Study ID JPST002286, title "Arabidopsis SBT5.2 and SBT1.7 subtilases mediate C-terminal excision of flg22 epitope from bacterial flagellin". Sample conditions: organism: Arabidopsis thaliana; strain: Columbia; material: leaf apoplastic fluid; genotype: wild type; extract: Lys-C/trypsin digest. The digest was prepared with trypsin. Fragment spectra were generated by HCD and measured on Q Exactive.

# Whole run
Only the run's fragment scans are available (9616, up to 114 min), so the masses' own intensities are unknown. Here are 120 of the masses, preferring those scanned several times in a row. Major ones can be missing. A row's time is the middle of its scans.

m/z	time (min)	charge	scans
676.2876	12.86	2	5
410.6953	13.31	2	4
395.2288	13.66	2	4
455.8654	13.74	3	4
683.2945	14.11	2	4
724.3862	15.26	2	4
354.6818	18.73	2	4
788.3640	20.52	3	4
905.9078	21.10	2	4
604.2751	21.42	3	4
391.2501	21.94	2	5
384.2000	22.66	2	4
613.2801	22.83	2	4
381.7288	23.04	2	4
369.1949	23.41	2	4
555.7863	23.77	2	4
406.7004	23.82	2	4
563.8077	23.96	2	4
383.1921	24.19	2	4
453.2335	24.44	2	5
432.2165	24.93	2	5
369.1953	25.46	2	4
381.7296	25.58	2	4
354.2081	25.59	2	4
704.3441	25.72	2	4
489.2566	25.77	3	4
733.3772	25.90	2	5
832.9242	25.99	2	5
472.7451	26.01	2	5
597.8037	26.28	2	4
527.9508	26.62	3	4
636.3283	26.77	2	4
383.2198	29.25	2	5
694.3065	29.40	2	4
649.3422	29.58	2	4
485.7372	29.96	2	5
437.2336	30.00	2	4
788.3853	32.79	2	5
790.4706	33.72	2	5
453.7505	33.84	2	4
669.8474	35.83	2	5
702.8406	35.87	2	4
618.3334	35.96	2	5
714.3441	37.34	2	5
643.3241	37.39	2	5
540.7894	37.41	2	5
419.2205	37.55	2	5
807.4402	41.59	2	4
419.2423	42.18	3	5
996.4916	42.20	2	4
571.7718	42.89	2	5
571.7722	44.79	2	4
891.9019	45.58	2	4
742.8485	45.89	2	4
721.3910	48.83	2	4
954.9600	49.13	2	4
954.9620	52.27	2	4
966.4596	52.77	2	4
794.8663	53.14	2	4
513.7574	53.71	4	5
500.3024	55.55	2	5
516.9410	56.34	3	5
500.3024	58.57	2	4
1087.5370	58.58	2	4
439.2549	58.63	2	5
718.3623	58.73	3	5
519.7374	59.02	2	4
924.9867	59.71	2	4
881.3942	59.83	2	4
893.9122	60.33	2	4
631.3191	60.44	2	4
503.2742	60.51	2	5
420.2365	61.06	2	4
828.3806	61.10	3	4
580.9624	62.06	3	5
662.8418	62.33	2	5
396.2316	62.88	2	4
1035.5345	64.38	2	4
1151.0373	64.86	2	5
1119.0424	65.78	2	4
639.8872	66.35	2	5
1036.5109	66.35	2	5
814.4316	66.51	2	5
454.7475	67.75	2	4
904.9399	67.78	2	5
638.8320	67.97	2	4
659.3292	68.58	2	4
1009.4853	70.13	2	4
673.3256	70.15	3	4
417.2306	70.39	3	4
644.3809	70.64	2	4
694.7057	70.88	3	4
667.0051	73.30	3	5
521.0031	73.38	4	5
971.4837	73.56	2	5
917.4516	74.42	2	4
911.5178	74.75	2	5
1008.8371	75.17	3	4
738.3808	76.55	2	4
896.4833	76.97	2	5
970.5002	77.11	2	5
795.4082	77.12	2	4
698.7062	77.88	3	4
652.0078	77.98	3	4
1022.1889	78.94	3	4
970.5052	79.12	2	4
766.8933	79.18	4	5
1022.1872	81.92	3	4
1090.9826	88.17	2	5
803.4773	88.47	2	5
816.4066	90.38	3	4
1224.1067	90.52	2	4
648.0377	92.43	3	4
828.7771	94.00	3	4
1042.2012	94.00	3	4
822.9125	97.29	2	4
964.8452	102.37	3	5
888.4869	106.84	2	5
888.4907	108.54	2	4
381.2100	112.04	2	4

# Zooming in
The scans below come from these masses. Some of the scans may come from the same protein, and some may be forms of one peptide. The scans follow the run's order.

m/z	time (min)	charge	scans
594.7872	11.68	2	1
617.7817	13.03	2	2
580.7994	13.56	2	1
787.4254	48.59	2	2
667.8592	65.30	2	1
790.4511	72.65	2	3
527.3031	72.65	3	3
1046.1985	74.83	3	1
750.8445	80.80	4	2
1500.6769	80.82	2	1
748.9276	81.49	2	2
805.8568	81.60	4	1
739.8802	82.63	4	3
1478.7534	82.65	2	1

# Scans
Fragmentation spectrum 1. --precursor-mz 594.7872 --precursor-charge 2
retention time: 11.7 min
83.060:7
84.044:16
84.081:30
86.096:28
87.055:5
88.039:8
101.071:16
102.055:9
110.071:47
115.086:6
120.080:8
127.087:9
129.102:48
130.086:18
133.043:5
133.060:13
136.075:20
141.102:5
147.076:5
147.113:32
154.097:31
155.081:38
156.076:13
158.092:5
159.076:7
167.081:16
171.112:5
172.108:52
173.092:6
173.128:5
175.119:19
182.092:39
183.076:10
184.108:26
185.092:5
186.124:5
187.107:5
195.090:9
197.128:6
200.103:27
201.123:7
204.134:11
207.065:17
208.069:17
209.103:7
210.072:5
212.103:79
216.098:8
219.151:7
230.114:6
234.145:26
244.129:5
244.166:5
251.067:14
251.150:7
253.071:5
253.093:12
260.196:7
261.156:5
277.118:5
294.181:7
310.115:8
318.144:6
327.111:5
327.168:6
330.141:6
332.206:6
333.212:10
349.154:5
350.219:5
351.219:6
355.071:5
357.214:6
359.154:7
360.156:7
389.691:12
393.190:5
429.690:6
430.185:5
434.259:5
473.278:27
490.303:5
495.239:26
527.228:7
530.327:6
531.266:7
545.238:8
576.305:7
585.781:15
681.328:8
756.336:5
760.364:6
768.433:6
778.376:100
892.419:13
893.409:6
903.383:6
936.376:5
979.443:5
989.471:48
Assignments:
mz,ion
84.04,immonium Q-NH3
84.08,immonium K-NH3
87.06,immonium N
101.07,a1
129.10,y1-H2O
130.09,y1-NH3
133.04,immonium C(cam)
147.11,y1
172.11,a2
182.09,b2-H2O
183.08,b2-NH3
200.10,b2
234.15,y2
333.21,y3
389.69,y7++
393.19,b4-H2O
434.26,y4
495.24,y9++
545.24,int(PSC[Carbamidomethyl]TV)
585.78,prec-H2O++
681.33,y6
760.36,y7-H2O
778.38,y7
892.42,y8
989.47,y9
Likeliest peptide: QAPNPSC[Carbamidomethyl]TVSK
Certainty: secure
Protein: Peptidase A1 domain-containing protein (At3g54400, A0A384KZH7, Arabidopsis thaliana)

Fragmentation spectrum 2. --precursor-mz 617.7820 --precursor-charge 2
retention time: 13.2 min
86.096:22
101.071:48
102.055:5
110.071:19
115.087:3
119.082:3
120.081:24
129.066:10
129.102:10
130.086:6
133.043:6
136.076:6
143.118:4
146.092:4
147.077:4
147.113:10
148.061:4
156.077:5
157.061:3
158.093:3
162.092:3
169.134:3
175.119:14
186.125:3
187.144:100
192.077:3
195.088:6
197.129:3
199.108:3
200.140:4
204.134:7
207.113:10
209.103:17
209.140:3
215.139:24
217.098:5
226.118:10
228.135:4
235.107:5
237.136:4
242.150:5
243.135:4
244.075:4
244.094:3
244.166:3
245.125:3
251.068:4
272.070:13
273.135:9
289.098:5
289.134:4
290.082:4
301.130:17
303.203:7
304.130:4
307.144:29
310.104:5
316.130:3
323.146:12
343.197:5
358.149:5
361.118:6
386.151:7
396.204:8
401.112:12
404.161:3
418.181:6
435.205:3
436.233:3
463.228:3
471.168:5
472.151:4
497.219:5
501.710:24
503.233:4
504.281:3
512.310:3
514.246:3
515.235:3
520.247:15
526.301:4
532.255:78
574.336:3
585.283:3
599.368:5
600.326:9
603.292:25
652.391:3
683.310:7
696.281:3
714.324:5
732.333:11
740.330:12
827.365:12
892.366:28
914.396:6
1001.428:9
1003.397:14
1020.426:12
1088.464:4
Assignments:
mz,ion
86.10,immonium L/I
101.07,immonium Q
102.06,immonium E
129.10,y1-H2O
130.09,y1-NH3
133.04,immonium C(cam)
147.11,y1
187.14,a2
197.13,b2-H2O
215.14,b2
226.12,int(PQ)
242.15,int(LQ)
272.07,int(C[Carbamidomethyl]E-H2O)
289.10,int(QC[Carbamidomethyl])
289.13,y2-H2O
290.08,int(C[Carbamidomethyl]E)
307.14,y2
343.20,b3
361.12,int(C[Carbamidomethyl]EA)
386.15,int(PQC[Carbamidomethyl])
435.21,y3
501.71,y8-H2O++
503.23,b4
514.25,y4-H2O
532.26,y4
603.29,y5
714.32,y6-H2O
732.33,y6
892.37,y7
1003.40,y8-NH3
1020.43,y8
Likeliest peptide: TLQC[Carbamidomethyl]EAPQC[Carbamidomethyl]K
Certainty: secure
Protein: Peptidase A1 domain-containing protein (At3g54400, A0A384KZH7, Arabidopsis thaliana)
Likely also present: FSSSSGYGGGSSR/2 at m/z 618.26, with y1 175.12, b2 235.11, y5 463.23, y6 520.25, y7 683.31, y8 740.33, y9 827.37, y10 914.40, y11 1001.43, y12 1088.46

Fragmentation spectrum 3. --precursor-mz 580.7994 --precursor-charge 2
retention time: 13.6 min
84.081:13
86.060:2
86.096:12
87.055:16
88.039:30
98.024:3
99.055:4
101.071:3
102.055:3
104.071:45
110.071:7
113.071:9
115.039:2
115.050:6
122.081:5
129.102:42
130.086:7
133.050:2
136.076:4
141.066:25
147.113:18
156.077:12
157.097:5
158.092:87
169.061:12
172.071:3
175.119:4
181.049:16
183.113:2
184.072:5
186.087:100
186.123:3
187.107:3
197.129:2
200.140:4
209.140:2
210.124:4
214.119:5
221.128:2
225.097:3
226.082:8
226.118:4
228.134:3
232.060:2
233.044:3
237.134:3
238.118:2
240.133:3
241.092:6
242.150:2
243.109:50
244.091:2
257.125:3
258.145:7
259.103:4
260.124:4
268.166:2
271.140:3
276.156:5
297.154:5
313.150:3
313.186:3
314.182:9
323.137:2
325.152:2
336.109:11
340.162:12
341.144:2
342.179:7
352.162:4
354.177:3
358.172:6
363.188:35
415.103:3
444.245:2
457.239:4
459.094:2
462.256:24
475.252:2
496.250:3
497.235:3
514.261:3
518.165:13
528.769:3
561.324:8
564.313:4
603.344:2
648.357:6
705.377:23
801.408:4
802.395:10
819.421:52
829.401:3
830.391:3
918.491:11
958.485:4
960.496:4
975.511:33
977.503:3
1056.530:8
Assignments:
mz,ion
84.08,immonium K-NH3
87.06,a1
102.06,immonium E
129.10,y1-H2O
130.09,y1-NH3
147.11,y1
157.10,int(GV)
158.09,a2
169.06,b2-NH3
172.07,int(NG)
186.09,b2
186.12,int(VN-CO)
187.11,int(SV)
214.12,int(VN)
225.10,b3-H2O
226.08,b3-NH3
228.13,int(AGV)
241.09,int(NGS-H2O)
243.11,b3
258.15,y2-H2O
259.10,int(NGS)
271.14,int(GVN)
276.16,y2
314.18,a4
325.15,b4-NH3
342.18,b4
358.17,int(VNGS)
363.19,y3
444.25,y4-H2O
462.26,y4
561.32,y5
648.36,y6
705.38,y7
801.41,y8-H2O
802.40,y8-NH3
819.42,y8
918.49,y9
958.49,y10-NH3
975.51,y10
Likeliest peptide: NAGVNGSVVSEK
Certainty: secure
Protein: Chaperonin 60 subunit beta 1, chloroplastic (CPN60B1, P21240, Arabidopsis thaliana) (or a close relative)

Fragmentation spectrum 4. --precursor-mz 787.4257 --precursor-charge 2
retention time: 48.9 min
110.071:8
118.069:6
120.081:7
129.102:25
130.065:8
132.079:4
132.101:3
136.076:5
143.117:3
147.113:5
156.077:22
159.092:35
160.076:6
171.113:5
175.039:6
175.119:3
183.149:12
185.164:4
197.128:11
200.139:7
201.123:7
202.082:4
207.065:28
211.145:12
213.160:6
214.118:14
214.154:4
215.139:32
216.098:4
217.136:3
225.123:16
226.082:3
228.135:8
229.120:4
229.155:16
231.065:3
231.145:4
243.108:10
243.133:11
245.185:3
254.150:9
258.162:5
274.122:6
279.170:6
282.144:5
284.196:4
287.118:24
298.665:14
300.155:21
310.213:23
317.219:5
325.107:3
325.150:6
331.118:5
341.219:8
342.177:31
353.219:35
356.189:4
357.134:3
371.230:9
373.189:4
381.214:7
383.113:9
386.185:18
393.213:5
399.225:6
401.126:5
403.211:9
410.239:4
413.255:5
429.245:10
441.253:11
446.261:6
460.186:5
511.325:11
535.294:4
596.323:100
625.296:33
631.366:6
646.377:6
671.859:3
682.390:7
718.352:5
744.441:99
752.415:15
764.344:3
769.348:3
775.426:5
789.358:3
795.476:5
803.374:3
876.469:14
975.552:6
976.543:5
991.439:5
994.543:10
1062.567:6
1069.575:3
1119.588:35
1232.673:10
Assignments:
mz,ion
129.10,y1-H2O
147.11,y1
214.12,b2
229.16,y2-NH3
317.22,y3
325.15,b3-NH3
342.18,b3
446.26,y4
646.38,y6
671.86,y13-H2O++
775.43,y7
876.47,y8
1062.57,y10
1119.59,y11
1232.67,y12
Likeliest peptide: VNQIGSVTESIEAVK
Certainty: secure
Protein: Bifunctional enolase 2/transcriptional activator (ENO2, P25696, Arabidopsis thaliana)

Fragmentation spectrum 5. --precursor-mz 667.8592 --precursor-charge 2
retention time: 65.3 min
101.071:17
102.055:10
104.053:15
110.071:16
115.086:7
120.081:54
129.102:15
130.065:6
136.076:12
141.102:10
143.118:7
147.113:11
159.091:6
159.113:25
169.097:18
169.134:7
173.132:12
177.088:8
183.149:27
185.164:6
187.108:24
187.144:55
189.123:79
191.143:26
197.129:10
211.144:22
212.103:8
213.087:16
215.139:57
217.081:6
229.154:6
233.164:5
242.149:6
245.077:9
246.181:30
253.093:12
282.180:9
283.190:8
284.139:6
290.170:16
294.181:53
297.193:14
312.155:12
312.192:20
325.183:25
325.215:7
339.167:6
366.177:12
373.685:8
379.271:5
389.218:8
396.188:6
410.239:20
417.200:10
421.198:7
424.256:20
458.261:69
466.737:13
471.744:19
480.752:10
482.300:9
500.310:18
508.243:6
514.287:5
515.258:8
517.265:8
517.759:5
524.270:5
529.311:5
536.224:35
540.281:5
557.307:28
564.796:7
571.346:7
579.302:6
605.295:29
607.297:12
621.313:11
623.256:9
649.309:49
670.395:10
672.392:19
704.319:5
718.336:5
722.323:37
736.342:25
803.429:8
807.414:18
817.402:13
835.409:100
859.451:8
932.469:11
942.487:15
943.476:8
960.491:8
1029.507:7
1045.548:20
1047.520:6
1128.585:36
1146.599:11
Assignments:
mz,ion
110.07,immonium H
159.09,immonium W
159.11,a2
169.10,b2-H2O
187.11,b2
189.12,y2
290.17,y3
294.18,int(PLT-H2O)
312.19,int(PLT)
366.18,int(HDI)
421.20,int(PWH)
466.74,b8++
482.30,y5-H2O
500.31,y5
536.22,int(PWHD)
564.80,b10-H2O++
579.30,a5
607.30,b5
649.31,int(PWHDI)
704.32,b6-H2O
722.32,b6
807.41,a7
817.40,b7-H2O
835.41,b7
932.47,b8
1045.55,b9
1128.59,b10-H2O
1146.60,b10
Likeliest peptide: VSPWHDIPLTLG
Certainty: secure
Protein: Soluble inorganic pyrophosphatase 6, chloroplastic (PPA6, Q9LXC9, Arabidopsis thaliana)

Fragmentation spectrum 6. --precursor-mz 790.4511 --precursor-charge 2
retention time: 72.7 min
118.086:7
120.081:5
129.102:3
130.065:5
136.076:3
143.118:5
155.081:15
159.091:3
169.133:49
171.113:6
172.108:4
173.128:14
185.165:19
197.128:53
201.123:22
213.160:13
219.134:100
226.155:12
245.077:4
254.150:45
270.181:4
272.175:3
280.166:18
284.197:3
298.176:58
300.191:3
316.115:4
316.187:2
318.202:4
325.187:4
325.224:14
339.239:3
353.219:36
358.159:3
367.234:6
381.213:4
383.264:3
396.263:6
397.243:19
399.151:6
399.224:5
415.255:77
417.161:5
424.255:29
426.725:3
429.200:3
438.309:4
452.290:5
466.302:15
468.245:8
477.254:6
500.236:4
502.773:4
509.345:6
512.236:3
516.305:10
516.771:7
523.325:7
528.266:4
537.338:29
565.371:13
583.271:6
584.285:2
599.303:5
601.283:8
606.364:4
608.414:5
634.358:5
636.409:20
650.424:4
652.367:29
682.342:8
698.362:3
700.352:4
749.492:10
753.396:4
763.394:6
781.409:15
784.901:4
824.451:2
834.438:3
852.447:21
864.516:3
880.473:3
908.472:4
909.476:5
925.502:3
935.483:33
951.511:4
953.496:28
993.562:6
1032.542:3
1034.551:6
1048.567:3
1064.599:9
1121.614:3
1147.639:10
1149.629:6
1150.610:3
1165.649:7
Assignments:
mz,ion
118.09,y1
185.17,a2
201.12,y2-H2O
213.16,b2
219.13,y2
254.15,int(PGV)
270.18,int(VVA)
280.17,int(TPV-H2O)
284.20,int(VAL)
298.18,int(TPV)
300.19,y3-H2O
316.12,int(DEA)
318.20,y3
339.24,a4
353.22,int(PGVV)
358.16,int(LDE)
367.23,b4
383.26,int(VVAL)
397.24,y4-H2O
399.22,int(VALD)
415.26,y4
417.16,int(DEAT)
424.26,int(PGVVA)
429.20,int(ALDE)
438.31,a5
466.30,b5
516.31,y5
537.34,int(PGVVAL)
565.37,b6
608.41,a7
636.41,b7
749.49,b8
864.52,b9
993.56,b10
1064.60,b11
1147.64,b12-H2O
1165.65,b12
Likeliest peptide: VLPGVVALDEATPVTV
Certainty: secure
Protein: Phosphoglycerate kinase 2, chloroplastic (At1g56190, P50318, Arabidopsis thaliana)

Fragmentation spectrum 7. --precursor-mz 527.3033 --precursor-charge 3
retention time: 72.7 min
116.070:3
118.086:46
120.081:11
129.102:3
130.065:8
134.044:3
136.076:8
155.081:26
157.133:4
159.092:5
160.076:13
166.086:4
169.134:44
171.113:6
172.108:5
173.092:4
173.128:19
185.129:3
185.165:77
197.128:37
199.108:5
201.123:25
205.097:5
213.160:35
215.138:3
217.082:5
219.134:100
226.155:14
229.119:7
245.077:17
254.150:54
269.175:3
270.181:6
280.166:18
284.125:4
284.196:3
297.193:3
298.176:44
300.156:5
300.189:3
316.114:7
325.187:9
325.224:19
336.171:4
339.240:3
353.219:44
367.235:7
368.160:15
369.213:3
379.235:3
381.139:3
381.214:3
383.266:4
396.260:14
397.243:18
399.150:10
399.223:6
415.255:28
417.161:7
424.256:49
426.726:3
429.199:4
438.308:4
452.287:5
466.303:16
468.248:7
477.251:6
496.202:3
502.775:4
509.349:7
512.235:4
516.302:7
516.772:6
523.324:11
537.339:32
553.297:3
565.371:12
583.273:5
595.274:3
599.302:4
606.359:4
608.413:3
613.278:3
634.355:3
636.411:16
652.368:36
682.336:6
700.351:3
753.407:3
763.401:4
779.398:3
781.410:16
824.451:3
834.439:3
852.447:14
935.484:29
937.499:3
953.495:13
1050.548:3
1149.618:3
Same neutral mass as scan 6, in a different charge state and at about the same time. Recurring here: scan 6's b4, b5, b6, b7, y1, y2, y4 and y5.
Assignments:
mz,ion
118.09,y1
185.17,a2
201.12,y2-H2O
213.16,b2
219.13,y2
254.15,int(PGV)
270.18,int(VVA)
280.17,int(TPV-H2O)
284.20,int(VAL)
298.18,int(TPV)
300.16,int(ALD)
300.19,y3-H2O
316.11,int(DEA)
339.24,a4
353.22,int(PGVV)
367.24,b4
369.21,int(ATPV)
383.27,int(VVAL)
397.24,y4-H2O
399.22,int(VALD)
415.26,y4
417.16,int(DEAT)
424.26,int(PGVVA)
429.20,int(ALDE)
438.31,a5
466.30,b5
516.30,y5
537.34,int(PGVVAL)
565.37,b6
608.41,a7
636.41,b7
Likeliest peptide: VLPGVVALDEATPVTV
Certainty: secure
Protein: Phosphoglycerate kinase 2, chloroplastic (At1g56190, P50318, Arabidopsis thaliana)

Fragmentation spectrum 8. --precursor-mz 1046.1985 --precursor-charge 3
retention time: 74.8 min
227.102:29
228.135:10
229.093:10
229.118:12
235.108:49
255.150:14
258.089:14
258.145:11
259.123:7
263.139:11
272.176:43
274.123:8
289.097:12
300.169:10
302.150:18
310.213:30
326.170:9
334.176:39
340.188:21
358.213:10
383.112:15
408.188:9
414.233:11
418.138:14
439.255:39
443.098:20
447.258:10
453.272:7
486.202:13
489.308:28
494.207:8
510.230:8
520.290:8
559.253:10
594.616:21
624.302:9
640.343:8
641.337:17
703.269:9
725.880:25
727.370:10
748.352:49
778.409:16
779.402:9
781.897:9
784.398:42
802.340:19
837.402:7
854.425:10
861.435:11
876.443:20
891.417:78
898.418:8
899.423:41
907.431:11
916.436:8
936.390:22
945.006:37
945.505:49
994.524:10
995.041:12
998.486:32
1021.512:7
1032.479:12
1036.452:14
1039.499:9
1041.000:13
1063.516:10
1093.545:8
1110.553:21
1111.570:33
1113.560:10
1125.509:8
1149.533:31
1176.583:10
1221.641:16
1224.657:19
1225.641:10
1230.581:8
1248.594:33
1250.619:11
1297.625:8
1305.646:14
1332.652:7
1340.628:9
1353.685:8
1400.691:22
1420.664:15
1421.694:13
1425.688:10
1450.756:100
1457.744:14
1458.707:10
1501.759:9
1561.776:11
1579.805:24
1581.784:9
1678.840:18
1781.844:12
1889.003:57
Assignments:
mz,ion
235.11,b2
258.15,y2-NH3
310.21,int(LVP)
326.17,int(VEP)
334.18,b3
340.19,int(PEI)
418.14,int(C[Carbamidomethyl]QE)
439.26,int(PIVE)
447.26,b4
453.27,int(PEIL)
640.34,y5
725.88,y13++
727.37,y6
781.90,y14-NH3++
784.40,y7
899.42,y8
945.01,y17++
945.51,y17++ iso1
994.52,y18++
998.49,y9
1036.45,b9
1093.55,y10-H2O
1111.57,y10
1149.53,b10
1224.66,y11
1230.58,b11-H2O
1248.59,b11
1353.69,y12
1450.76,y13
1458.71,b13
1561.78,y14-H2O
1579.81,y14
1678.84,y15
1889.00,y17
Likeliest peptide: YAVIC[Carbamidomethyl]QEN[Deamidated]GLVPIVEPEILVDGSHDIQK
Certainty: probable
Other candidates: YAVIC[Carbamidomethyl]Q[Deamidated]ENGLVPIVEPEILVDGSHDIQK (outside chance)
The fragments leave the site open.
Protein: Fructose-bisphosphate aldolase 8, cytosolic (FBA8, Q9LF98, Arabidopsis thaliana) (or a close relative)

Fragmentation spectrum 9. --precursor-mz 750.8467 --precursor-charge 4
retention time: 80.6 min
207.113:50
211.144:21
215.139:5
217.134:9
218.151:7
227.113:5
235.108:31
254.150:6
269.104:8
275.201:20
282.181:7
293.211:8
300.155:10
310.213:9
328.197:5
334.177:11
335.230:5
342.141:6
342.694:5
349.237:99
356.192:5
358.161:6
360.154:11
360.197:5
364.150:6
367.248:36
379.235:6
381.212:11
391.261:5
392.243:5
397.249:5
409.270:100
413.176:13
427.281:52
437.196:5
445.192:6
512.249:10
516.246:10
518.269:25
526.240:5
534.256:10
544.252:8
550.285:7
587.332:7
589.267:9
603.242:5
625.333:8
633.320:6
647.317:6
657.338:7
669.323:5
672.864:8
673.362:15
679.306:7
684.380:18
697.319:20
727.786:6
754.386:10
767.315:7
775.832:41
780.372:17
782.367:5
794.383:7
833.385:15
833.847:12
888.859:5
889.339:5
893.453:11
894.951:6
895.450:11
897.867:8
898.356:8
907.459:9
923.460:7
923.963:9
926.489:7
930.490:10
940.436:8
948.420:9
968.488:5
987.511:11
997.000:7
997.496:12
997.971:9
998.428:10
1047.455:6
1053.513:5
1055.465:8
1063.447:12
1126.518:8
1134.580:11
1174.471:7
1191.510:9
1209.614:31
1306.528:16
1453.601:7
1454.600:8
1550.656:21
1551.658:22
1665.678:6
Assignments:
mz,ion
207.11,a2
218.15,y2
235.11,b2
300.16,int(VAE)
310.21,int(PIV)
334.18,b3
358.16,int(IED)
360.15,int(DPF)
364.15,int(AEY)
381.21,y3
445.19,int(SIED)
516.25,b5-H2O
518.27,y4
534.26,b5
603.24,int(PFDQD)
647.32,y5
669.32,a6
679.31,b6-H2O
697.32,b6
767.32,y12-NH3++
775.83,y12++
794.38,b7
833.39,y6
888.86,y14-H2O++
889.34,y14-NH3++
897.87,y14++
907.46,b8
948.42,y7
1047.46,y17++
1063.45,y8
1174.47,y9-NH3
1191.51,y9
1306.53,y10
1453.60,y11
1454.60,y11 iso1
1550.66,y12
1551.66,y12 iso1
1665.68,y13
Likeliest peptide: SFVAEYPIVSIEDPFDQDDWEHYAK
Certainty: secure
Protein: Bifunctional enolase 2/transcriptional activator (ENO2, P25696, Arabidopsis thaliana)

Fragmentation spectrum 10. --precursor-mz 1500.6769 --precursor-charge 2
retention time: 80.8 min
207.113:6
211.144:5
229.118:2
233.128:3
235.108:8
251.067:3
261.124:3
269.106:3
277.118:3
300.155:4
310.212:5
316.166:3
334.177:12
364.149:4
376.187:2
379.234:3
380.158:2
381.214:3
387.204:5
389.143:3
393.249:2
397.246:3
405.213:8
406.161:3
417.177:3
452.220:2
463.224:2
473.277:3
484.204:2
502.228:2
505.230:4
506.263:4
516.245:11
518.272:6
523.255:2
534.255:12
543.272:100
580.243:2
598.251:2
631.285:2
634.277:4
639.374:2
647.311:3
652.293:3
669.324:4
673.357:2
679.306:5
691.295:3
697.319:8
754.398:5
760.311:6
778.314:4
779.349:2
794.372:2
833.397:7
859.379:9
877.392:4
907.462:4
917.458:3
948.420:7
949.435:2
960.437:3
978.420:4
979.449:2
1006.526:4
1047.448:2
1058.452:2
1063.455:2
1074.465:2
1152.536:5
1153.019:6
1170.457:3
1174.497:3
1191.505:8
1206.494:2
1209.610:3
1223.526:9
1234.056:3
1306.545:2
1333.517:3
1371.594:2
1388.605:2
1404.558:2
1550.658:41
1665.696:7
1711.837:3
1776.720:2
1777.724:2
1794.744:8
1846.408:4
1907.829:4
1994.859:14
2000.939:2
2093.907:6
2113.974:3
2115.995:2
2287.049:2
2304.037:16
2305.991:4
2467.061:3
Same neutral mass as scan 9, in a different charge state and at about the same time. Shared peaks include that scan's y6, y7, y8, y9, y10, y12, y13 and y17++.
Assignments:
mz,ion
207.11,a2
211.14,int(PI)
233.13,int(YP-CO)
235.11,b2
261.12,int(YP)
300.16,int(VAE)
310.21,int(PIV)
316.17,b3-H2O
334.18,b3
364.15,int(AEY)
381.21,y3
387.20,b4-H2O
397.25,int(PIVS)
405.21,b4
473.28,int(YPIV)
506.26,a5
516.25,b5-H2O
518.27,y4
534.26,b5
639.37,int(PIVSIE)
647.31,y5
669.32,a6
679.31,b6-H2O
697.32,b6
794.37,b7
833.40,y6
907.46,b8
948.42,y7
1006.53,b9
1047.45,y17++
1063.46,y8
1152.54,y19++
1174.50,y9-NH3
1191.51,y9
1234.06,y20++
1306.55,y10
1550.66,y12
1665.70,y13
1776.72,y14-H2O
1777.72,y14-NH3
1794.74,y14
1907.83,y15
1994.86,y16
2093.91,y17
2287.05,y19-NH3
2304.04,y19
Likeliest peptide: SFVAEYPIVSIEDPFDQDDWEHYAK
Certainty: secure
Protein: Bifunctional enolase 2/transcriptional activator (ENO2, P25696, Arabidopsis thaliana)

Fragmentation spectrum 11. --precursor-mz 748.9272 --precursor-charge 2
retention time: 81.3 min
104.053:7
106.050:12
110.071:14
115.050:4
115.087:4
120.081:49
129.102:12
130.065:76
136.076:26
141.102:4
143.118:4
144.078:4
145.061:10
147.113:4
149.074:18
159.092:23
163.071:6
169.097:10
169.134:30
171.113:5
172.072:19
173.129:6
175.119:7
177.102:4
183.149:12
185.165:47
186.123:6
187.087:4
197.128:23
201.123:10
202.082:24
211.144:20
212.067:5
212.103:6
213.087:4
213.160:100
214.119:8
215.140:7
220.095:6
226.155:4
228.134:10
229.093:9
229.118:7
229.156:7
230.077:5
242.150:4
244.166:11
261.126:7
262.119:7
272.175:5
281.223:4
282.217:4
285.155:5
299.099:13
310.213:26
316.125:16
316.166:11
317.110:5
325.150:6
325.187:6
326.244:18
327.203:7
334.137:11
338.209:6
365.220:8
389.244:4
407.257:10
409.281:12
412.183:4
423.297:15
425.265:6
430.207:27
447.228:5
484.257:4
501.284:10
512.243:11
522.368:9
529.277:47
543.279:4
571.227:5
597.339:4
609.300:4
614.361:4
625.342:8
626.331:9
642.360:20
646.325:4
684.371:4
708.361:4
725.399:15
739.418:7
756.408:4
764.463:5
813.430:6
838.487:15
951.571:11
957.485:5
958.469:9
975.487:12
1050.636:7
Assignments:
mz,ion
106.05,y1
120.08,immonium F
145.06,y2-H2O
163.07,y2
185.17,a2
202.08,y3-H2O
213.16,b2
220.10,y3
229.09,int(NGG)
285.16,int(ING)
310.21,int(VLP)
316.13,y4-H2O
316.17,int(PAF)
317.11,y4-NH3
326.24,b3
327.20,int(NVI)
334.14,y4
365.22,int(PVPA)
409.28,int(VLPV)
423.30,b4
430.21,int(PAFN)
522.37,b5
529.28,int(PAFNV)
626.33,int(PVPAFN)
642.36,int(PAFNVI)
951.57,b9
957.49,y10-H2O
958.47,y10-NH3
975.49,y10
1050.64,b10
Likeliest peptide: IVLPVPAFNVINGGS
Certainty: uncertain
Other candidates: LVLPVPAFNVINGGS (uncertain)
Mass alone cannot separate the I and L versions.
Protein: Bifunctional enolase 2/transcriptional activator (ENO2, P25696, Arabidopsis thaliana)

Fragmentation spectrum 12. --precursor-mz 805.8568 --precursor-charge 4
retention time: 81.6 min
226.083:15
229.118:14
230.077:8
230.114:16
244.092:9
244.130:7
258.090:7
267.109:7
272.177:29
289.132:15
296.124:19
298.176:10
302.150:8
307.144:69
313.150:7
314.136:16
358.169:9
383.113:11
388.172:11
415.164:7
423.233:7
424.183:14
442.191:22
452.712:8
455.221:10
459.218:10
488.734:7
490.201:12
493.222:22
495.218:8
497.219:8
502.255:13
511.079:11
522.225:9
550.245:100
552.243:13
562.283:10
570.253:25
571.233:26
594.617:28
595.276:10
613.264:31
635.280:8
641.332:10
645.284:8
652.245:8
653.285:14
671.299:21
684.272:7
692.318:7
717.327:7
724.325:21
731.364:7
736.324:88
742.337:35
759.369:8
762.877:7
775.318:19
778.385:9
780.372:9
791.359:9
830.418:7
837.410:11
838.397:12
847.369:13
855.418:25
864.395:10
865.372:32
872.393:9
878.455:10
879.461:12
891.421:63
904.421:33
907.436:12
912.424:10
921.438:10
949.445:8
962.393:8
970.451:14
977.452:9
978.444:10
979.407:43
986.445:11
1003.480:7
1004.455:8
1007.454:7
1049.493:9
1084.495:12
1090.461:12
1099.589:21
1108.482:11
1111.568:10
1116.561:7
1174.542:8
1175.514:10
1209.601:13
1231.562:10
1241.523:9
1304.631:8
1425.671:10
Assignments:
mz,ion
226.08,int(NE-H2O)
229.12,int(ID)
230.08,int(DN)
230.11,int(TQ)
244.09,int(NE)
267.11,y4-NH3++
289.13,y2-H2O
296.12,b3-H2O
307.14,y2
314.14,b3
424.18,b4-H2O
442.19,b4
459.22,int(TQQT)
490.20,y7++
493.22,y3
495.22,int(HELD)
497.22,int(MVHE)
550.25,y4
552.24,b5-H2O
570.25,b5
653.29,b6-H2O
671.30,b6
724.33,b7-H2O
736.32,y5
742.34,b7
791.36,b14-NH3++
837.41,b8-H2O
838.40,b8-NH3
847.37,y6-H2O
855.42,b8
864.40,b15++
865.37,y6
912.42,b16-NH3++
962.39,y7-NH3
970.45,b9
978.44,b17++
979.41,y7
986.45,y16-H2O++
1084.50,b10
1090.46,y8-NH3
1231.56,b11
Likeliest peptide: DPTQQTAIDNFMVHELDGTQNEWGWC[Carbamidomethyl]K
Certainty: secure
Protein: Bifunctional enolase 2/transcriptional activator (ENO2, P25696, Arabidopsis thaliana)

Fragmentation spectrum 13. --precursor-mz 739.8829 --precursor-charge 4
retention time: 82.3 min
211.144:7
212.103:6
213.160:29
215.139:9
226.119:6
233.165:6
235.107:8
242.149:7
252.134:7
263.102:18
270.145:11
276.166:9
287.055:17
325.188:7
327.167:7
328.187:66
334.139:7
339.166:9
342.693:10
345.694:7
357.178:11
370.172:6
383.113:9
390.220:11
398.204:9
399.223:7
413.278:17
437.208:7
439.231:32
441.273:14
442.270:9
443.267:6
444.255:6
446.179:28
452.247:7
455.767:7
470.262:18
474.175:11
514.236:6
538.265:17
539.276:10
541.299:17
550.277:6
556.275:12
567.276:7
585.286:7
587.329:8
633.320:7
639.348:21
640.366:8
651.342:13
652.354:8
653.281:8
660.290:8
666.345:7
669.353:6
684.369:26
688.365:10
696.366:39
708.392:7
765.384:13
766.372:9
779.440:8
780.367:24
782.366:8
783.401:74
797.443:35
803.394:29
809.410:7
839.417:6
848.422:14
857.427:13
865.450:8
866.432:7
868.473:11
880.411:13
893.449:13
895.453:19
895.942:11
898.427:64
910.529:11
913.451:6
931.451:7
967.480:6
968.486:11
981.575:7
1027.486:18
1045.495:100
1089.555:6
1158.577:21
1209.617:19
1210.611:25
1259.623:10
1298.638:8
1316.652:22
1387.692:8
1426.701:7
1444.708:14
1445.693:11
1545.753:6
Assignments:
mz,ion
211.14,int(IP)
213.16,b2
215.14,int(TI)
235.11,int(FD-CO)
252.13,int(PAT-H2O)
263.10,int(FD)
270.15,int(PAT)
276.17,y2
327.17,int(PATG)
328.19,b3
334.14,int(AFD)
357.18,int(PTSA)
398.20,int(PATGA)
399.22,int(IPTS)
413.28,a4
439.23,y3
441.27,b4
470.26,int(PTSAL)
541.30,int(PTSALA)
639.35,y5
696.37,y6
708.39,b7-H2O
765.38,y7-H2O
766.37,y7-NH3
779.44,b8-H2O
783.40,y7
797.44,b8
848.42,y17-H2O++
857.43,y17++
880.41,y8-H2O
898.43,y8
910.53,b9
981.58,b10
1027.49,y9-H2O
1045.50,y9
1158.58,y10
1259.62,y11
1298.64,y12-H2O
1316.65,y12
1387.69,y13
1426.70,y14-H2O
1444.71,y14
1545.75,y15
Likeliest peptide: IVDIPTSALAFDPATGAGTIFDSGTVYTR
Certainty: secure
Protein: Peptidase A1 domain-containing protein (At3g54400, A0A384KZH7, Arabidopsis thaliana)

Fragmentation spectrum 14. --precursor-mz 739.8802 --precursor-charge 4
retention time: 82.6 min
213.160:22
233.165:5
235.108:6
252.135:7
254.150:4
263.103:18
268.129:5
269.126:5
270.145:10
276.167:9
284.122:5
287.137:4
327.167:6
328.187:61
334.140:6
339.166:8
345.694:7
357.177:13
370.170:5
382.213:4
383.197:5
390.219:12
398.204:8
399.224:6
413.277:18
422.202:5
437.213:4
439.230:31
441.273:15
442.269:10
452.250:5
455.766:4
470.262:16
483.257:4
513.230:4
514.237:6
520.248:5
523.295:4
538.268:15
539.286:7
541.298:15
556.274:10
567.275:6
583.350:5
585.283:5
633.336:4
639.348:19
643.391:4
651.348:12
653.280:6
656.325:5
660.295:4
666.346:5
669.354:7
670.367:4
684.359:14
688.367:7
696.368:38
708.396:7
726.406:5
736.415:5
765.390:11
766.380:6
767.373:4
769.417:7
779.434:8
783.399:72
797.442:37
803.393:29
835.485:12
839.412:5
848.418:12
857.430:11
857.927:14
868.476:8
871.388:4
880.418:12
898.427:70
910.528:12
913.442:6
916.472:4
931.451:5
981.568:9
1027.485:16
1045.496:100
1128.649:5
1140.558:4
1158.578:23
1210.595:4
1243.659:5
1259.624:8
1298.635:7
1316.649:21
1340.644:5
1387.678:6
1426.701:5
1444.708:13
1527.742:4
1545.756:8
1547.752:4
The same precursor as scan 13 and at about the same time. Shared peaks include scan 13's y9, y10, y11, y12, y13, y14, y15 and y17++.
Assignments:
mz,ion
213.16,b2
235.11,int(FD-CO)
252.14,int(PAT-H2O)
263.10,int(FD)
270.15,int(PAT)
276.17,y2
284.12,int(DPA)
287.14,int(TGAG)
327.17,int(PATG)
328.19,b3
334.14,int(AFD)
357.18,int(PTSA)
383.20,y7-H2O++
398.20,int(PATGA)
399.22,int(IPTS)
413.28,a4
422.20,y3-NH3
439.23,y3
441.27,b4
470.26,int(PTSAL)
541.30,int(PTSALA)
639.35,y5
696.37,y6
708.40,b7-H2O
726.41,b7
765.39,y7-H2O
766.38,y7-NH3
779.43,b8-H2O
783.40,y7
797.44,b8
848.42,y17-H2O++
857.43,y17++
857.93,y17++ iso1
880.42,y8-H2O
898.43,y8
910.53,b9
981.57,b10
1027.49,y9-H2O
1045.50,y9
1140.56,y10-H2O
1158.58,y10
1243.66,b12
1259.62,y11
1298.64,y12-H2O
1316.65,y12
1387.68,y13
1426.70,y14-H2O
1444.71,y14
1527.74,y15-H2O
1545.76,y15
Likeliest peptide: IVDIPTSALAFDPATGAGTIFDSGTVYTR
Certainty: secure
Protein: Peptidase A1 domain-containing protein (At3g54400, A0A384KZH7, Arabidopsis thaliana)

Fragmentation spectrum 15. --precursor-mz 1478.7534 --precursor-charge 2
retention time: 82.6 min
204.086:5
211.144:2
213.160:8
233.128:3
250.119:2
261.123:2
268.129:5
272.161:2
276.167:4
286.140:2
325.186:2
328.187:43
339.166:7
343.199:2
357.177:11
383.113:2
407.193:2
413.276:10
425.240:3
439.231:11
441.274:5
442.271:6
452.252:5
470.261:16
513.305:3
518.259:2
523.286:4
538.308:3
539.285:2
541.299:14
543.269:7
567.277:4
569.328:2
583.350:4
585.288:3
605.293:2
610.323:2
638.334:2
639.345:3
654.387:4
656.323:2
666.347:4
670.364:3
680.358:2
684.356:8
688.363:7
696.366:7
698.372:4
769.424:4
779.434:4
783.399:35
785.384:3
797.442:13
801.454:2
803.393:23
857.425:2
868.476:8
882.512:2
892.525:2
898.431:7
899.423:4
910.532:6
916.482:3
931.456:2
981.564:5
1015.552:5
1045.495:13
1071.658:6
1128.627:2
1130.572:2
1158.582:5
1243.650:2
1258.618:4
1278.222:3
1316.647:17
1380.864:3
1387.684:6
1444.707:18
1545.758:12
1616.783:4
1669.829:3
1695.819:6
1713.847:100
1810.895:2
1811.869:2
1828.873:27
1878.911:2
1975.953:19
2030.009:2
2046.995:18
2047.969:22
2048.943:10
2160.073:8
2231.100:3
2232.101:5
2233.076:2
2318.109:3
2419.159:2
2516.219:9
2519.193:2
The same neutral mass as scan 14, at another charge and at about the same time. Recurring here: scan 14's y8, y9, y10, y12, y13, y14, y15 and y17++.
Assignments:
mz,ion
211.14,int(IP)
213.16,b2
268.13,int(PTS-H2O)
272.16,int(SAL)
276.17,y2
286.14,int(PTS)
328.19,b3
343.20,int(SALA)
357.18,int(PTSA)
413.28,a4
425.24,int(VDIP)
439.23,y3
441.27,b4
470.26,int(PTSAL)
541.30,int(PTSALA)
639.35,y5
696.37,y6
779.43,b8-H2O
783.40,y7
797.44,b8
857.43,y17++
892.53,b9-H2O
898.43,y8
910.53,b9
981.56,b10
1045.50,y9
1128.63,b11
1158.58,y10
1243.65,b12
1258.62,y25++
1316.65,y12
1387.68,y13
1444.71,y14
1545.76,y15
1616.78,y16
1695.82,y17-H2O
1713.85,y17
1828.87,y18
1975.95,y19
2047.00,y20
2160.07,y21
2231.10,y22
2232.10,y22 iso1
2516.22,y25
Likeliest peptide: IVDIPTSALAFDPATGAGTIFDSGTVYTR
Certainty: secure
Protein: Peptidase A1 domain-containing protein (At3g54400, A0A384KZH7, Arabidopsis thaliana)

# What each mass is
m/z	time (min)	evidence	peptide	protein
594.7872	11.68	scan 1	QAPNPSC[Carbamidomethyl]TVSK	Peptidase A1 domain-containing protein (A0A384KZH7)
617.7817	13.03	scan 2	TLQC[Carbamidomethyl]EAPQC[Carbamidomethyl]K	Peptidase A1 domain-containing protein (A0A384KZH7)
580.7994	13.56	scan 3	NAGVNGSVVSEK	CPN60B1 (or a close relative)
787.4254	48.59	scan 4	VNQIGSVTESIEAVK	ENO2
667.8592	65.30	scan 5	VSPWHDIPLTLG	PPA6
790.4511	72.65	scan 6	VLPGVVALDEATPVTV	At1g56190
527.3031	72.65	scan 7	VLPGVVALDEATPVTV	At1g56190
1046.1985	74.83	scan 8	YAVIC[Carbamidomethyl]QEN[Deamidated]GLVPIVEPEILVDGSHDIQK (site uncertain)	FBA8 (or a close relative)
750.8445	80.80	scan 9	SFVAEYPIVSIEDPFDQDDWEHYAK	ENO2
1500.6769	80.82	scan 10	SFVAEYPIVSIEDPFDQDDWEHYAK	ENO2
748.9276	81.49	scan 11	IVLPVPAFNVINGGS (I or L uncertain)	ENO2
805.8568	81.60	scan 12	DPTQQTAIDNFMVHELDGTQNEWGWC[Carbamidomethyl]K	ENO2
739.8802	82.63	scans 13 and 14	IVDIPTSALAFDPATGAGTIFDSGTVYTR	Peptidase A1 domain-containing protein (A0A384KZH7)
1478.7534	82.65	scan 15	IVDIPTSALAFDPATGAGTIFDSGTVYTR	Peptidase A1 domain-containing protein (A0A384KZH7)

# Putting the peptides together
- Scans 1, 2, 13, 14 and 15: 3 peptides of Peptidase A1 domain-containing protein (At3g54400, A0A384KZH7, Arabidopsis thaliana). These scans cover residues 138-158 and 285-313 of its 425 residues.
- Scans 4, 9, 10, 11 and 12: 4 peptides of Bifunctional enolase 2/transcriptional activator (ENO2, P25696, Arabidopsis thaliana). These scans cover residues 82-108, 148-162, 289-313 and 353-367 of its 444 residues.